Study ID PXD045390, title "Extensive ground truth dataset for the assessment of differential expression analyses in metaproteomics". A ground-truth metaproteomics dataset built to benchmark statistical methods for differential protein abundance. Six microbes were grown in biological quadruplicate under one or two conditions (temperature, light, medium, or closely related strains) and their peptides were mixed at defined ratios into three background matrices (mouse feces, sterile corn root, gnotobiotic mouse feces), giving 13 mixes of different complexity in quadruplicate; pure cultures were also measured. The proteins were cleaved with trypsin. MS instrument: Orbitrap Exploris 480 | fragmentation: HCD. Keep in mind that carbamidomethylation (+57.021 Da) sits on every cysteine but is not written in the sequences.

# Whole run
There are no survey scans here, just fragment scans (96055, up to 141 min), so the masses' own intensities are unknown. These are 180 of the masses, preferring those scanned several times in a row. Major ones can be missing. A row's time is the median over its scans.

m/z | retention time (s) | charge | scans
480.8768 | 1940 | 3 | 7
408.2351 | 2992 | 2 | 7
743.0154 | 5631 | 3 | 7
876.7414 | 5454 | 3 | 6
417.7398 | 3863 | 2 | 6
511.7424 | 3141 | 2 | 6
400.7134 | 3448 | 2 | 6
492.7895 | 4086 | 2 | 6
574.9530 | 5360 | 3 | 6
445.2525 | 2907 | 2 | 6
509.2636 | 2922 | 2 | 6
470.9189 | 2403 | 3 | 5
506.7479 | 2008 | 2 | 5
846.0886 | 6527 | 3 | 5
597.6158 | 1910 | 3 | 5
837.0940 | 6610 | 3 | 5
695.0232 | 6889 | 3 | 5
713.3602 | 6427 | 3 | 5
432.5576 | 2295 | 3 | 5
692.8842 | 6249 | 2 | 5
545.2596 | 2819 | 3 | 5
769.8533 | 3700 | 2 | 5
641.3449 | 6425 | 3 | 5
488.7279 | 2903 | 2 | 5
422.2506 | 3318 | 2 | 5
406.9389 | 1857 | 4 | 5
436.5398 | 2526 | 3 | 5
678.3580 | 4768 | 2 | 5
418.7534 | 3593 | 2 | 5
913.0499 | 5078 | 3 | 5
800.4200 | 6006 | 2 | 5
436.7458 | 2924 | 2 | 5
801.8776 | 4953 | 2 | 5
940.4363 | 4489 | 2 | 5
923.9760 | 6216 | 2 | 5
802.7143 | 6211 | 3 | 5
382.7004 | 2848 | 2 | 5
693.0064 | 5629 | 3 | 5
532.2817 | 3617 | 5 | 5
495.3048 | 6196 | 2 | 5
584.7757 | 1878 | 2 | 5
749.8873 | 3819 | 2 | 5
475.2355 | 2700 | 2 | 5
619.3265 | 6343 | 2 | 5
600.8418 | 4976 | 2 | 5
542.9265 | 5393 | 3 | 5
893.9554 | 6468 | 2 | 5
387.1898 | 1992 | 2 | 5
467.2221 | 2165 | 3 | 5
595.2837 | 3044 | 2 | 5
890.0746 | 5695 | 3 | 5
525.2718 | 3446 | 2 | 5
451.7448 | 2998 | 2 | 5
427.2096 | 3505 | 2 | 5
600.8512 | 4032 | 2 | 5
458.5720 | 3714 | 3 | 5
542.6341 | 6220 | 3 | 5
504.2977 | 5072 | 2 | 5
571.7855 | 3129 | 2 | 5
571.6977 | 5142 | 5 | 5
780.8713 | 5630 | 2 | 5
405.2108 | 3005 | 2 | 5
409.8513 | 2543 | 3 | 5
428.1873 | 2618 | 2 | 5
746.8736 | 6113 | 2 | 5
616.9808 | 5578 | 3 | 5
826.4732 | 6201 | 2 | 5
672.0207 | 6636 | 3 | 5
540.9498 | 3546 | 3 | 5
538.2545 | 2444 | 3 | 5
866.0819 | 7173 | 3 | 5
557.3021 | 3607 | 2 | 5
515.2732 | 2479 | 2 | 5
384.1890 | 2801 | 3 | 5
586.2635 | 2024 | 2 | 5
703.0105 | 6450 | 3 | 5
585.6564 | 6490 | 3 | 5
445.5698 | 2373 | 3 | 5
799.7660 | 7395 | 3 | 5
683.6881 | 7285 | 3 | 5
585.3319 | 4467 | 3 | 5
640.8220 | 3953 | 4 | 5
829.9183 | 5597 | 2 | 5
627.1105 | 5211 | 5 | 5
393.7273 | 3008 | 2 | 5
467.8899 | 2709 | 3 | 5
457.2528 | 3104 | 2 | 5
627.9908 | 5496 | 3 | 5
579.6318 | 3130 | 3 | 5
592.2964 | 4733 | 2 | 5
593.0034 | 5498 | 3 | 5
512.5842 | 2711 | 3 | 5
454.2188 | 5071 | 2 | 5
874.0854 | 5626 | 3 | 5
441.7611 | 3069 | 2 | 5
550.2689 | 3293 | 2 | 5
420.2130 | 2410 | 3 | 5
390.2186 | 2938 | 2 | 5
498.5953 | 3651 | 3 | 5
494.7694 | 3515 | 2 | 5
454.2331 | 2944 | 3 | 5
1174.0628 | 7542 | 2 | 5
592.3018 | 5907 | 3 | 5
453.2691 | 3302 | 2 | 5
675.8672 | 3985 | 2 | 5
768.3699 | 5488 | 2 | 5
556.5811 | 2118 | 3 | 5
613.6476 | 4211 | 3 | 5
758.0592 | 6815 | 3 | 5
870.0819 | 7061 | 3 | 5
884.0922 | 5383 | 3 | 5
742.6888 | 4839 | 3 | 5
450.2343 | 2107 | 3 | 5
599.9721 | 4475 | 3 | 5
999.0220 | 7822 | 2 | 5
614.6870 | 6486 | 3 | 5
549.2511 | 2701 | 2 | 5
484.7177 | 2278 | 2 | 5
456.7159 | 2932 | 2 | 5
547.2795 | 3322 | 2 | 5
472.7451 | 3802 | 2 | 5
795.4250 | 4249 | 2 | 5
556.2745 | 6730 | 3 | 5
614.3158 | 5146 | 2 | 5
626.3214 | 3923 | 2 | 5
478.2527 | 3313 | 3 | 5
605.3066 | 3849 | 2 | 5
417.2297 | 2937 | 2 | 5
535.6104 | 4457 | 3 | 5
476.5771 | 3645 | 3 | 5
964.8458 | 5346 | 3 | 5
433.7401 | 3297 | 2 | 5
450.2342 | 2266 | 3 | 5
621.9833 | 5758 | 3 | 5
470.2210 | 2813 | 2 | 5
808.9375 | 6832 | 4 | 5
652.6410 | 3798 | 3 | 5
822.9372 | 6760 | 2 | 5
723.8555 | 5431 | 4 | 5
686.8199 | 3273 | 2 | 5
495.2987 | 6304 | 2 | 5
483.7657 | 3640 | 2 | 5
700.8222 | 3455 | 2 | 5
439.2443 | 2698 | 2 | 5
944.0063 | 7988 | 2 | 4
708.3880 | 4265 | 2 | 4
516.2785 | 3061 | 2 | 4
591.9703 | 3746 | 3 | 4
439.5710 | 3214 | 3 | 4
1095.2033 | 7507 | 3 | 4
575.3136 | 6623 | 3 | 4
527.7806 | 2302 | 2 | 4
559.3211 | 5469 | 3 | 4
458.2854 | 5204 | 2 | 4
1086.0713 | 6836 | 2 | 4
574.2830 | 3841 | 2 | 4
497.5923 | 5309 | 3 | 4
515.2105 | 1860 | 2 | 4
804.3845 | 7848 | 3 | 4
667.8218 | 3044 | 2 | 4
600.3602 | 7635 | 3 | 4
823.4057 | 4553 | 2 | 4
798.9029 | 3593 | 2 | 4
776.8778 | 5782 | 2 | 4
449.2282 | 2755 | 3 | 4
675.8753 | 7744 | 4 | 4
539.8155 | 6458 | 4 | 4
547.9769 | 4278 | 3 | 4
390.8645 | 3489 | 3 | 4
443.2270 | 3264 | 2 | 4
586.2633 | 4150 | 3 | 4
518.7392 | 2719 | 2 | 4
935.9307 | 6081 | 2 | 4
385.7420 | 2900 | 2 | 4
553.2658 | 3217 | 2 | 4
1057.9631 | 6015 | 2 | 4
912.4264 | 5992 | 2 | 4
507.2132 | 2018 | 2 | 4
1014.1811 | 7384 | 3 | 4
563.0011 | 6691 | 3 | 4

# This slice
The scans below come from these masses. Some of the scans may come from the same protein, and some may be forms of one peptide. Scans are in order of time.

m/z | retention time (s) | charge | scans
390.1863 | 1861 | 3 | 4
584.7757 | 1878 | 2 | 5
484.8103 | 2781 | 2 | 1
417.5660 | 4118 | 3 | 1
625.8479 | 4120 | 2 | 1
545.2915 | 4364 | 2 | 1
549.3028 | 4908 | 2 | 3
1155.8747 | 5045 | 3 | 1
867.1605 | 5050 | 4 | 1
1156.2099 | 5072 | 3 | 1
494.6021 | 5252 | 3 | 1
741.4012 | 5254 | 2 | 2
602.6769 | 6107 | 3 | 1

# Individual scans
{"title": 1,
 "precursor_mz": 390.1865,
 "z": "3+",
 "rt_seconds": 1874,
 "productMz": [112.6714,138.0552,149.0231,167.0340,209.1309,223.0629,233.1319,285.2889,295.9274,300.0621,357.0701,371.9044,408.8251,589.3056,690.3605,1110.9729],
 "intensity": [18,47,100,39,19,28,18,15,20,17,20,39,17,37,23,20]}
Ions assigned: 209.1309 is y(3) 2+; 589.3056 is y(5); 690.3605 is y(6)
Peptide matches:
- AM[Oxidation]M[Oxidation]LTGDNKR (90%)

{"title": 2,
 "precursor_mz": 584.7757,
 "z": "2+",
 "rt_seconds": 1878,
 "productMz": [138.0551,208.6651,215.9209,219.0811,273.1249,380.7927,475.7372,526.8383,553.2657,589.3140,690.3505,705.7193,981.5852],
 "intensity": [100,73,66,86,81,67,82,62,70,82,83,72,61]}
Ions assigned: 589.3140 is y(5); 690.3505 is y(6); 475.7372 is y(8) 2+; 219.0811 is b(2)
Peptide matches:
- AM[Oxidation]M[Oxidation]LTGDNKR (90%)

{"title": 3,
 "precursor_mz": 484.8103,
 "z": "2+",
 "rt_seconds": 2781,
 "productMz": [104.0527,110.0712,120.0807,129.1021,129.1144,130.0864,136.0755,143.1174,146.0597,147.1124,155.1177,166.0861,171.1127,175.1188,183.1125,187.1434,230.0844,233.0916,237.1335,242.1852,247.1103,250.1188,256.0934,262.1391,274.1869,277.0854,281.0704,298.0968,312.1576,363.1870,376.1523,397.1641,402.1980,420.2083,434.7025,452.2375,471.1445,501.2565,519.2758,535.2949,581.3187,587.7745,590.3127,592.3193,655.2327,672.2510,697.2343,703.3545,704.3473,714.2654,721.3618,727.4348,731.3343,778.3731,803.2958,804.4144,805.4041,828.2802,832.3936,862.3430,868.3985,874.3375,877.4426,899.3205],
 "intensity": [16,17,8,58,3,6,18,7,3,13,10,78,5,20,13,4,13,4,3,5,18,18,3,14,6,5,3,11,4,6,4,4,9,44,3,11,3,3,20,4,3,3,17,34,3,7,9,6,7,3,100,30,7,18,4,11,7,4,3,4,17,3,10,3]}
Ions assigned: -
Peptide matches: no peptide assigned
Part of the spectrum fits: VM[Oxidation]EGNFVR, charge 2, m/z 484.24; its peaks: 175.1188 is y(1); 247.1103 is b(2); 274.1869 is y(2); 376.1523 is b(3); 535.2949 is y(4); 592.3193 is y(5); 721.3618 is y(6); 868.3985 is y(7)

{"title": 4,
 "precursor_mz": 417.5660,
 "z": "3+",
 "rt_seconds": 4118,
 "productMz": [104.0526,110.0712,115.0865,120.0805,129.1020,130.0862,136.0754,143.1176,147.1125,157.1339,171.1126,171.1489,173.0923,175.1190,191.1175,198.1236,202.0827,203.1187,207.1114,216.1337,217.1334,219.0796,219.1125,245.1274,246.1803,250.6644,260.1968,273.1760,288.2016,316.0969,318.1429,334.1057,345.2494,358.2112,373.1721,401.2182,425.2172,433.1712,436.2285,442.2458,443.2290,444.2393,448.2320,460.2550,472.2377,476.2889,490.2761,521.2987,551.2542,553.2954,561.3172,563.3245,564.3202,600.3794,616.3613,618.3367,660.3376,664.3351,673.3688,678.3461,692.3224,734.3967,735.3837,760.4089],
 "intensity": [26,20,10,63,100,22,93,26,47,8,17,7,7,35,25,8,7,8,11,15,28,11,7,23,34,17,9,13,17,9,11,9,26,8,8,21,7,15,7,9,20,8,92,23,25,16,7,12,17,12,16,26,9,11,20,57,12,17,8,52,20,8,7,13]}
Ions assigned: 147.1125 is y(1); 246.1803 is y(2); 345.2494 is y(3); 476.2889 is y(4); 563.3245 is y(5); 678.3461 is y(6); 216.1337 is b(2); 460.2550 is b(4); 129.1020 is y(1)-H2O; 130.0862 is y(1)-NH3; 660.3376 is y(6)-H2O; 198.1236 is b(2)-H2O; 442.2458 is b(4)-H2O; 443.2290 is b(4)-NH3; 316.0969 is DSM-H2O internal; 334.1057 is DSM internal; 358.2112 is PFL internal; 433.1712 is DSMV internal; 104.0526 is M immonium; 120.0805 is F immonium
Peptide matches:
- SKPFLDSMVVK (99%)
Apparently also in the isolation window: DKEVYGICLR, charge 3, m/z 418.22; its peaks: 175.1190 is y(1); 288.2016 is y(2); 373.1721 is b(3); 448.2320 is y(3); 472.2377 is b(4); 561.3172 is y(4); 618.3367 is y(5); 692.3224 is b(6)

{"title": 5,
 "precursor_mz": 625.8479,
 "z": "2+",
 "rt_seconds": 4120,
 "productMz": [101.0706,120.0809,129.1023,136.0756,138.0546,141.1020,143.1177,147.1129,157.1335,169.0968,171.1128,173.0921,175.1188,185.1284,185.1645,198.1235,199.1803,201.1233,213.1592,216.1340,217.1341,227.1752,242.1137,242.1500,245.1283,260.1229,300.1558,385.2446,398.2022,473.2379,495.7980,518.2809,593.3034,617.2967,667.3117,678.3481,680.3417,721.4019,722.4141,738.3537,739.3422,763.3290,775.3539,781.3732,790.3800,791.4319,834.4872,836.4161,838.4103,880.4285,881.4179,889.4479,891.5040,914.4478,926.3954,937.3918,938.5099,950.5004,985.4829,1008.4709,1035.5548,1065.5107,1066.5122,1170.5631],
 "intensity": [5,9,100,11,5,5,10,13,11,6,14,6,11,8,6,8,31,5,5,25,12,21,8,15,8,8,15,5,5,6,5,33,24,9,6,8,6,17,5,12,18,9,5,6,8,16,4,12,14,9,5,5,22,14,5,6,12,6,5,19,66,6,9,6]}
The same neutral mass as scan 4, at another charge and at about the same time. The peaks in common include that scan's b(2), y(1) and y(6).
Ions assigned: 147.1129 is y(1); 678.3481 is y(6); 791.4319 is y(7); 938.5099 is y(8); 1035.5548 is y(9); 518.2809 is y(9) 2+; 216.1340 is b(2); 129.1023 is y(1)-H2O; 198.1235 is b(2)-H2O; 473.2379 is PFLD internal; 120.0809 is F immonium
Peptide matches:
- SKPFLDSMVVK (99%)

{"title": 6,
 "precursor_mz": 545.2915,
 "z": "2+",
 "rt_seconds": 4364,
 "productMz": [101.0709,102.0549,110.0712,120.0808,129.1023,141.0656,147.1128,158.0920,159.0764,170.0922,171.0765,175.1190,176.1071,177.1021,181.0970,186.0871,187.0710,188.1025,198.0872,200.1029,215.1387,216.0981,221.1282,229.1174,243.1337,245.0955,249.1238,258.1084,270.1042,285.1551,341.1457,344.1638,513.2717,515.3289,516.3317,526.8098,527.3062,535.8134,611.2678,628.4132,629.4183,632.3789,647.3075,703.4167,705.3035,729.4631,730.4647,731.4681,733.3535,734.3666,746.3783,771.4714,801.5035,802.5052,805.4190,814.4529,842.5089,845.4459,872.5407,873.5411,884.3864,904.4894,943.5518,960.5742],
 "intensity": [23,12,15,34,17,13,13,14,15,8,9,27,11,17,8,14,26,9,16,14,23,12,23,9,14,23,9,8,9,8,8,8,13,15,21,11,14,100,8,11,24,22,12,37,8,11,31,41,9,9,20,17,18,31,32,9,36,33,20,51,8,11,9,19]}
Ions assigned: 147.1128 is y(1); 632.3789 is y(6); 703.4167 is y(7); 187.0710 is b(2); 258.1084 is b(3); 129.1023 is y(1)-H2O; 814.4529 is y(8)-NH3; 159.0764 is a(2); 101.0709 is Q immonium
Peptide matches:
- ADAQAGLAMLK at M+1 (85%)

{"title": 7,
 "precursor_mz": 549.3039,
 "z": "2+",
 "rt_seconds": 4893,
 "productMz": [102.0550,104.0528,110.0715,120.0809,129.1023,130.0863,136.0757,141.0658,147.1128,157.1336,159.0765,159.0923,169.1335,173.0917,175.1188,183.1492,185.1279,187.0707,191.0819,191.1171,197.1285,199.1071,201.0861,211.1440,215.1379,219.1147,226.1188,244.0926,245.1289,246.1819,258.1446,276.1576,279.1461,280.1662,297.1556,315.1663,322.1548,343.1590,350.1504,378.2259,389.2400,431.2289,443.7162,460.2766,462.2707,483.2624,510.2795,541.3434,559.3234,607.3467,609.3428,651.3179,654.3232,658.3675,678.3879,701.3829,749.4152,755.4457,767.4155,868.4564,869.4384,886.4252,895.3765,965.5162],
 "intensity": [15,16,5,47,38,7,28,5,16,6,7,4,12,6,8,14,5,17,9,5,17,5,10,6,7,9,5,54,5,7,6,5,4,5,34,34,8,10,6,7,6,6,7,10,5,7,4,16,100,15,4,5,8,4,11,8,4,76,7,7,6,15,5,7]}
Ions assigned: 147.1128 is y(1); 462.2707 is y(4); 559.3234 is y(5); 280.1662 is y(5) 2+; 755.4457 is y(7); 378.2259 is y(7) 2+; 187.0707 is b(2); 244.0926 is b(3); 343.1590 is b(4); 129.1023 is y(1)-H2O; 130.0863 is y(1)-NH3; 159.0765 is a(2); 315.1663 is a(4); 169.1335 is VP-CO internal; 191.1171 is AF-CO internal; 197.1285 is VP internal; 219.1147 is AF internal; 609.3428 is PVPPAF internal; 120.0809 is F immonium
Peptide matches:
- ADGVPVPPAFK (99%)
Apparently also in the isolation window: M[Oxidation]VKEFEDAAFALEK, charge 3, m/z 548.60; its peaks: 276.1576 is y(2); 389.2400 is y(3); 460.2766 is y(4); 607.3467 is y(5); 651.3179 is b(5); 749.4152 is y(7)

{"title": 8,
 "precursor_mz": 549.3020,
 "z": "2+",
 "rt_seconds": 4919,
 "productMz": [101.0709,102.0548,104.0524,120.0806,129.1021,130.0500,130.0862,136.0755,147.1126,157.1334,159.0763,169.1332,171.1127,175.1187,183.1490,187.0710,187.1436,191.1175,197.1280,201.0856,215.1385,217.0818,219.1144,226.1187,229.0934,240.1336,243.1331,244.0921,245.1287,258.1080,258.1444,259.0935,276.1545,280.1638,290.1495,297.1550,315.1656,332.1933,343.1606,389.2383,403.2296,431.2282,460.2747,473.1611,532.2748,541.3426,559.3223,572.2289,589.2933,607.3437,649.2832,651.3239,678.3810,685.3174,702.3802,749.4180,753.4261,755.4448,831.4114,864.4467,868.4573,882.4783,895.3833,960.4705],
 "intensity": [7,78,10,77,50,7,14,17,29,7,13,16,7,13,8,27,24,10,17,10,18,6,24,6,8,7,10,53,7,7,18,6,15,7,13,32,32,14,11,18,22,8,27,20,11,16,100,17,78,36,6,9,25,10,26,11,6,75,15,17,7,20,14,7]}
The same precursor as scan 7 and at about the same time. The peaks in common include scan 7's b(2), b(3), b(4), y(1), y(5), y(5) 2+ and y(7).
Ions assigned: 147.1126 is y(1); 559.3223 is y(5); 280.1638 is y(5) 2+; 755.4448 is y(7); 187.0710 is b(2); 244.0921 is b(3); 343.1606 is b(4); 129.1021 is y(1)-H2O; 130.0862 is y(1)-NH3; 159.0763 is a(2); 315.1656 is a(4); 120.0806 is F immonium
Peptide matches:
- ADGVPVPPAFK (98%)
Apparently also in the isolation window: M[Oxidation]VKEFEDAAFALEK, charge 3, m/z 548.60; its peaks: 276.1545 is y(2); 389.2383 is y(3); 460.2747 is y(4); 607.3437 is y(5); 678.3810 is y(6); 749.4180 is y(7); 864.4467 is y(8); 895.3833 is b(7)

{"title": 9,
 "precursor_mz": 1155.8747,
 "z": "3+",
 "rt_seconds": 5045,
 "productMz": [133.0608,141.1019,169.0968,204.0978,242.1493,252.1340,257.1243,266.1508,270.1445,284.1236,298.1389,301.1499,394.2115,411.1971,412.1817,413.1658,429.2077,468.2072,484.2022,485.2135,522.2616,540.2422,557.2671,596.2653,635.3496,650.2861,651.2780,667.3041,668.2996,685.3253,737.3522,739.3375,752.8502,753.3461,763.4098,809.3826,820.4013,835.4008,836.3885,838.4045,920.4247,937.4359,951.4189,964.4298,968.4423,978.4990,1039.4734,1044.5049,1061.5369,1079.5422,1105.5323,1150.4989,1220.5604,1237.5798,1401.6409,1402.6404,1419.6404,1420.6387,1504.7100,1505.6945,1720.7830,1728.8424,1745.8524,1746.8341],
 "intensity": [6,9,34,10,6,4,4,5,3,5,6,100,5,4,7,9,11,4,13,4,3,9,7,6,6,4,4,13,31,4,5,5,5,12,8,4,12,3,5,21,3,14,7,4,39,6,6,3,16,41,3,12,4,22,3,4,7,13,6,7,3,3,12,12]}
Ions assigned: 133.0608 is y(1); 204.0978 is y(2); 301.1499 is y(3); 429.2077 is y(4); 557.2671 is y(5); 685.3253 is y(7); 968.4423 is y(10); 1039.4734 is y(11); 1237.5798 is y(13); 1720.7830 is y(18); 242.1493 is b(2); 635.3496 is b(6); 763.4098 is b(8); 978.4990 is b(11); 1079.5422 is b(12); 1745.8524 is b(19); 284.1236 is y(3)-NH3; 411.1971 is y(4)-H2O; 412.1817 is y(4)-NH3; 540.2422 is y(5)-NH3; 668.2996 is y(7)-NH3; 951.4189 is y(10)-NH3; 1220.5604 is y(13)-NH3; 1061.5369 is b(12)-H2O; 141.1019 is PA-CO internal; 169.0968 is PA internal; 252.1340 is APT-H2O internal; 257.1243 is QQ internal; 266.1508 is PPA internal; 270.1445 is APT internal; 298.1389 is PAE internal; 413.1658 is PAED internal; 468.2072 is PPTGD internal; 484.2022 is PAEDA internal; 596.2653 is PPTGDQ internal
Peptide matches:
- LQPPAQGAGGTTPPTGDQAPAEDAPTAPADGAQQPAN (90%)

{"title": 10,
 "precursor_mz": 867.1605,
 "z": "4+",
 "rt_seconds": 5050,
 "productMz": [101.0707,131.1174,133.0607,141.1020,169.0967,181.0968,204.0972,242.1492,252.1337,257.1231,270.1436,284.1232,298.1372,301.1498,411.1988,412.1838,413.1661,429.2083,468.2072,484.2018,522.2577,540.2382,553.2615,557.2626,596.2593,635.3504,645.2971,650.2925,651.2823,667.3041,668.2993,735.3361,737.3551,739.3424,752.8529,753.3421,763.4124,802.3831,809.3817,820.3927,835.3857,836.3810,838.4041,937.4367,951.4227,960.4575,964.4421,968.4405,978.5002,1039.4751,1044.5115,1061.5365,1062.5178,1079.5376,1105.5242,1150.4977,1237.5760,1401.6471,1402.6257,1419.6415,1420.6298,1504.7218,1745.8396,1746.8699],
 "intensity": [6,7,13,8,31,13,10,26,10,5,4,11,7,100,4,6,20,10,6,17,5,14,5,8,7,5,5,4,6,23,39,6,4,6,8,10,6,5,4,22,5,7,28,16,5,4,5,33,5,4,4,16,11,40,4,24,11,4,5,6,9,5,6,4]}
Same neutral mass as scan 9, in a different charge state and at about the same time. Shared peaks include that scan's y(1), y(2), y(3), y(4), y(5), y(10), y(11) and y(13).
Ions assigned: 133.0607 is y(1); 204.0972 is y(2); 301.1498 is y(3); 429.2083 is y(4); 557.2626 is y(5); 968.4405 is y(10); 1039.4751 is y(11); 1237.5760 is y(13); 242.1492 is b(2); 635.3504 is b(6); 763.4124 is b(8); 978.5002 is b(11); 1079.5376 is b(12); 1745.8396 is b(19); 284.1232 is y(3)-NH3; 411.1988 is y(4)-H2O; 412.1838 is y(4)-NH3; 540.2382 is y(5)-NH3; 668.2993 is y(7)-NH3; 951.4227 is y(10)-NH3; 1061.5365 is b(12)-H2O; 1062.5178 is b(12)-NH3; 141.1020 is PA-CO internal; 169.0967 is PA internal; 252.1337 is APT-H2O internal; 257.1231 is QQ internal; 270.1436 is APT internal; 298.1372 is PAE internal; 413.1661 is PAED internal; 468.2072 is PPTGD internal; 484.2018 is PAEDA internal; 553.2615 is PTAPAD internal; 101.0707 is Q immonium
Peptide matches:
- LQPPAQGAGGTTPPTGDQAPAEDAPTAPADGAQQPAN (90%)

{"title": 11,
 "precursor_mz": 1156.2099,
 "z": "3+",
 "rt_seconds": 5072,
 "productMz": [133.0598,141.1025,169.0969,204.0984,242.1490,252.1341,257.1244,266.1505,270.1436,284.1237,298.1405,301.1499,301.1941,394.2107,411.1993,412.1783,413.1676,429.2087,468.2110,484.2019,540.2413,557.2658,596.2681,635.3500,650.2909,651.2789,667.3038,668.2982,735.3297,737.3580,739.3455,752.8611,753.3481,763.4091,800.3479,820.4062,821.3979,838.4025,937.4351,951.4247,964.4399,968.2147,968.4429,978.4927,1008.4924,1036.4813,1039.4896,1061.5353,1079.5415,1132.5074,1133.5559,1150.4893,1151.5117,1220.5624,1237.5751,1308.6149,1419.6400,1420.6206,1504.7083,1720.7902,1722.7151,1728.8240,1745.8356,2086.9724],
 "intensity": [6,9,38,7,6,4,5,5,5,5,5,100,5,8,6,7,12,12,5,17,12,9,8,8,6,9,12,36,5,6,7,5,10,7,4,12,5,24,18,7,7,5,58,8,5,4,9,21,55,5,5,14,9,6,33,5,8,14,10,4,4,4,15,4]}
Ions assigned: 133.0598 is y(1); 204.0984 is y(2); 301.1499 is y(3); 429.2087 is y(4); 557.2658 is y(5); 800.3479 is y(8); 968.4429 is y(10); 1039.4896 is y(11); 1237.5751 is y(13); 1308.6149 is y(14); 1720.7902 is y(18); 242.1490 is b(2); 635.3500 is b(6); 763.4091 is b(8); 978.4927 is b(11); 1079.5415 is b(12); 1745.8356 is b(19); 284.1237 is y(3)-NH3; 411.1993 is y(4)-H2O; 412.1783 is y(4)-NH3; 540.2413 is y(5)-NH3; 668.2982 is y(7)-NH3; 951.4247 is y(10)-NH3; 1220.5624 is y(13)-NH3; 1061.5353 is b(12)-H2O; 1728.8240 is b(19)-NH3; 141.1025 is PA-CO internal; 169.0969 is PA internal; 252.1341 is APT-H2O internal; 257.1244 is QQ internal; 266.1505 is PPA internal; 270.1436 is APT internal; 298.1405 is PAE internal; 394.2107 is QPPA internal; 413.1676 is PAED internal; 468.2110 is PPTGD internal; 484.2019 is PAEDA internal; 596.2681 is PPTGDQ internal
Peptide matches:
- LQPPAQGAGGTTPPTGDQAPAEDAPTAPADGAQQPAN at M+1 (90%)

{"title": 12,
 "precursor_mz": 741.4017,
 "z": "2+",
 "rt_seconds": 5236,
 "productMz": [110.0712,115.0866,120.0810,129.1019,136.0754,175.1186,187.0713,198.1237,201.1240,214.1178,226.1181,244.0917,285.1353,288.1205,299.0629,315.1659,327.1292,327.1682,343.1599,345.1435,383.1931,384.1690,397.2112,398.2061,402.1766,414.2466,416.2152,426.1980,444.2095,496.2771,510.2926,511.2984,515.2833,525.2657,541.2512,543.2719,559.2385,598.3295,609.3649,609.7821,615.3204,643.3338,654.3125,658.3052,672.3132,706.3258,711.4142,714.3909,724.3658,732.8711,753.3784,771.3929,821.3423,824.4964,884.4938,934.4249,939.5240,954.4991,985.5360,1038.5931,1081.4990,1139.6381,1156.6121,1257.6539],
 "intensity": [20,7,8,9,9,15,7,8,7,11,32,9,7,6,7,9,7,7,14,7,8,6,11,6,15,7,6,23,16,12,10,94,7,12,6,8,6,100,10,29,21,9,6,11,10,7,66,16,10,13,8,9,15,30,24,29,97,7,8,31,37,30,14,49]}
Ions assigned: 175.1186 is y(1); 414.2466 is y(4); 511.2984 is y(5); 598.3295 is y(6); 711.4142 is y(7); 824.4964 is y(8); 939.5240 is y(9); 1038.5931 is y(10); 1139.6381 is y(11); 214.1178 is b(3); 343.1599 is b(4); 444.2095 is b(5); 543.2719 is b(6); 658.3052 is b(7); 771.3929 is b(8); 426.1980 is b(5)-H2O; 525.2657 is b(6)-H2O; 753.3784 is b(8)-H2O; 129.1019 is a(2); 315.1659 is a(4); 416.2152 is a(5); 515.2833 is a(6); 187.0713 is GE internal; 201.1240 is TV internal; 244.0917 is GGE internal; 288.1205 is GET internal
Peptide matches:
- VGGETVDLLSPPAAR (99%)

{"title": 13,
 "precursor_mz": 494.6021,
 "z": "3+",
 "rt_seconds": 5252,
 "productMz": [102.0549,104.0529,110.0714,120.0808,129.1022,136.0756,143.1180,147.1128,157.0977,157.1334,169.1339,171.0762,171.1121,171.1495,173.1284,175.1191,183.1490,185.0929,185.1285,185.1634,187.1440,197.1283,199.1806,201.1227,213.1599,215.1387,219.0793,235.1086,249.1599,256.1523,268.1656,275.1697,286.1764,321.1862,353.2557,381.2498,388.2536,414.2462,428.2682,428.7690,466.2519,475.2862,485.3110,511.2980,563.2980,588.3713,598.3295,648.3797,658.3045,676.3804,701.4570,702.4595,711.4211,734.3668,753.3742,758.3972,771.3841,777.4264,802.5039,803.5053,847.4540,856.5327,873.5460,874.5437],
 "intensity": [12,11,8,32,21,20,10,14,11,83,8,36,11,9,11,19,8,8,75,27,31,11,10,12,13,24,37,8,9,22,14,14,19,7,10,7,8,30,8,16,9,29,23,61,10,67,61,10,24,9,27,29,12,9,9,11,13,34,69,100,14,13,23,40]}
Same neutral mass as scan 12, at another charge and at about the same time. The peaks in common include that scan's b(7), b(8), y(1), y(4), y(5), y(6) and y(7).
Ions assigned: 175.1191 is y(1); 414.2462 is y(4); 511.2980 is y(5); 256.1523 is y(5) 2+; 598.3295 is y(6); 711.4211 is y(7); 157.0977 is b(2); 658.3045 is b(7); 771.3841 is b(8); 753.3742 is b(8)-H2O; 129.1022 is a(2); 102.0549 is E immonium
Peptide matches:
- VGGETVDLLSPPAAR (99%)
Apparently also in the isolation window: LATLLSLGAK, charge 2, m/z 493.82; its peaks: 147.1128 is y(1); 185.1285 is b(2); 275.1697 is y(3); 286.1764 is b(3); 388.2536 is y(4); 475.2862 is y(5); 588.3713 is y(6); 701.4570 is y(7); 802.5039 is y(8); 873.5460 is y(9)

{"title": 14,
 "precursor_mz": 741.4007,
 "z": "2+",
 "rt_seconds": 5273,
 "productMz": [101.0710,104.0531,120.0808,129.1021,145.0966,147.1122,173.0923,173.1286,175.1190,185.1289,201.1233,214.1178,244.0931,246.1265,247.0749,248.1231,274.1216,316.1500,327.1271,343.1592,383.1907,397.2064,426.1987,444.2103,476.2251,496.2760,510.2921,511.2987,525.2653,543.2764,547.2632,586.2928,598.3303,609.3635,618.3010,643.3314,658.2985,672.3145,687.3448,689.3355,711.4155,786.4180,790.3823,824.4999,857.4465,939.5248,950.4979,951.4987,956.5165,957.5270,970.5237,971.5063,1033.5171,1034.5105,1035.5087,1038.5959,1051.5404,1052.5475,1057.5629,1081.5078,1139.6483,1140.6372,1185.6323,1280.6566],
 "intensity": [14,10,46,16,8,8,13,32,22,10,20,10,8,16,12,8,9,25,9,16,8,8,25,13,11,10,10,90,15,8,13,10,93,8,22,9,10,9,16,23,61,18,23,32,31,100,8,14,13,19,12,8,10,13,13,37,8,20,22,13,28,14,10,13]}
Same precursor as scan 12. Recurring here: scan 12's y(1), y(5), y(6), y(7), y(8), y(9), y(10) and y(11).
Ions assigned: 175.1190 is y(1); 511.2987 is y(5); 598.3303 is y(6); 711.4155 is y(7); 824.4999 is y(8); 939.5248 is y(9); 1038.5959 is y(10); 1139.6483 is y(11); 214.1178 is b(3); 343.1592 is b(4); 444.2103 is b(5); 543.2764 is b(6); 658.2985 is b(7); 971.5063 is b(10); 426.1987 is b(5)-H2O; 525.2653 is b(6)-H2O; 129.1021 is a(2); 173.1286 is TV-CO internal; 201.1233 is TV internal; 244.0931 is GGE internal; 316.1500 is TVD internal
Peptide matches:
- VGGETVDLLSPPAAR (99%)

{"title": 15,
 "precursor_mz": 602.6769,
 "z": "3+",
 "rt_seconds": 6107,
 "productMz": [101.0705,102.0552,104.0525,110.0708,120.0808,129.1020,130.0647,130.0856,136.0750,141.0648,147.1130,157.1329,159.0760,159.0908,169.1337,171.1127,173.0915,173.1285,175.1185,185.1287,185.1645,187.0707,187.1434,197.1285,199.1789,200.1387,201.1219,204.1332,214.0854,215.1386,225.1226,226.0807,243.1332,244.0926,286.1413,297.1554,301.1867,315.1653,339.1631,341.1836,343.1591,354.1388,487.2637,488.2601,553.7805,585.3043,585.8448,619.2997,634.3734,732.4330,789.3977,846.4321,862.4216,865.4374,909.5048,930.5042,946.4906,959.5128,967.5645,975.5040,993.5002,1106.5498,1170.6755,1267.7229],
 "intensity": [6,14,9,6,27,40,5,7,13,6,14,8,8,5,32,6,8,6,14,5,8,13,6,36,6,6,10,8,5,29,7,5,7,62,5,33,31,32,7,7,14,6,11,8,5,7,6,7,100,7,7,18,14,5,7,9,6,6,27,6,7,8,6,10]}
Relative to scan 7, this peptide measures about 708.42 Da heavier. Shared peaks include scan 7's b(2), b(3), b(4) and y(1). Moved by the same mass, divided by the ion's charge: scan 7's y(4) to 1170.6755 (y(11) here), y(5) to 1267.7229 (y(12) here), y(5) 2+ to 634.3734 (y(12) 2+ here), y(7) 2+ to 732.4330 (y(14) 2+ here).
Ions assigned: 147.1130 is y(1); 204.1332 is y(2); 301.1867 is y(3); 1170.6755 is y(11); 585.8448 is y(11) 2+; 1267.7229 is y(12); 634.3734 is y(12) 2+; 732.4330 is y(14) 2+; 187.0707 is b(2); 244.0926 is b(3); 343.1591 is b(4); 129.1020 is y(1)-H2O; 130.0856 is y(1)-NH3; 226.0807 is b(3)-H2O; 159.0760 is a(2); 315.1653 is a(4); 102.0552 is E immonium; 120.0808 is F immonium
Peptide matches:
- ADGVPVPPAFKLEALPGK (90%)

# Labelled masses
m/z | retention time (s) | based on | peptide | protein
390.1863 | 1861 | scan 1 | AM[Oxidation]M[Oxidation]LTGDNKR | P-type Zn(2+) transporter (Q1MBD2)
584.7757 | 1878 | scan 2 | AM[Oxidation]M[Oxidation]LTGDNKR | P-type Zn(2+) transporter (Q1MBD2)
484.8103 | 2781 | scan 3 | unlabelled | -
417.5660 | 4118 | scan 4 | SKPFLDSMVVK | cvpA
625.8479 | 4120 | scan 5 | SKPFLDSMVVK | cvpA
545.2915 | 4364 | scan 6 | ADAQAGLAMLK at M+1 | P-type Zn(2+) transporter (Q1MBD2)
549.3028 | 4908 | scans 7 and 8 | ADGVPVPPAFK | P-type Zn(2+) transporter (Q1MBD2)
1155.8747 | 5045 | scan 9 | LQPPAQGAGGTTPPTGDQAPAEDAPTAPADGAQQPAN | cvpA
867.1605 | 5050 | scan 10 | LQPPAQGAGGTTPPTGDQAPAEDAPTAPADGAQQPAN | cvpA
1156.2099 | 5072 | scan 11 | LQPPAQGAGGTTPPTGDQAPAEDAPTAPADGAQQPAN at M+1 | cvpA
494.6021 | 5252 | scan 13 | VGGETVDLLSPPAAR | P-type Zn(2+) transporter (Q1MBD2)
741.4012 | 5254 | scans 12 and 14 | VGGETVDLLSPPAAR | P-type Zn(2+) transporter (Q1MBD2)
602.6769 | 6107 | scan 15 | ADGVPVPPAFKLEALPGK | P-type Zn(2+) transporter (Q1MBD2)

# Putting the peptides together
- Scans 1, 2, 6, 7, 8, 12, 13, 14 and 15: 5 peptides of P-type Zn(2+) transporter (RL4262, Q1MBD2, Rhizobium johnstonii). These scans cover residues 504-521, 527-541, 585-595 and 601-610 of its 756 residues.
- Scans 4, 5, 9, 10 and 11: 2 peptides of Colicin V production protein (cvpA, Q1MJ18, Rhizobium johnstonii). These scans cover residues 141-151 and 172-208 of its 208 residues.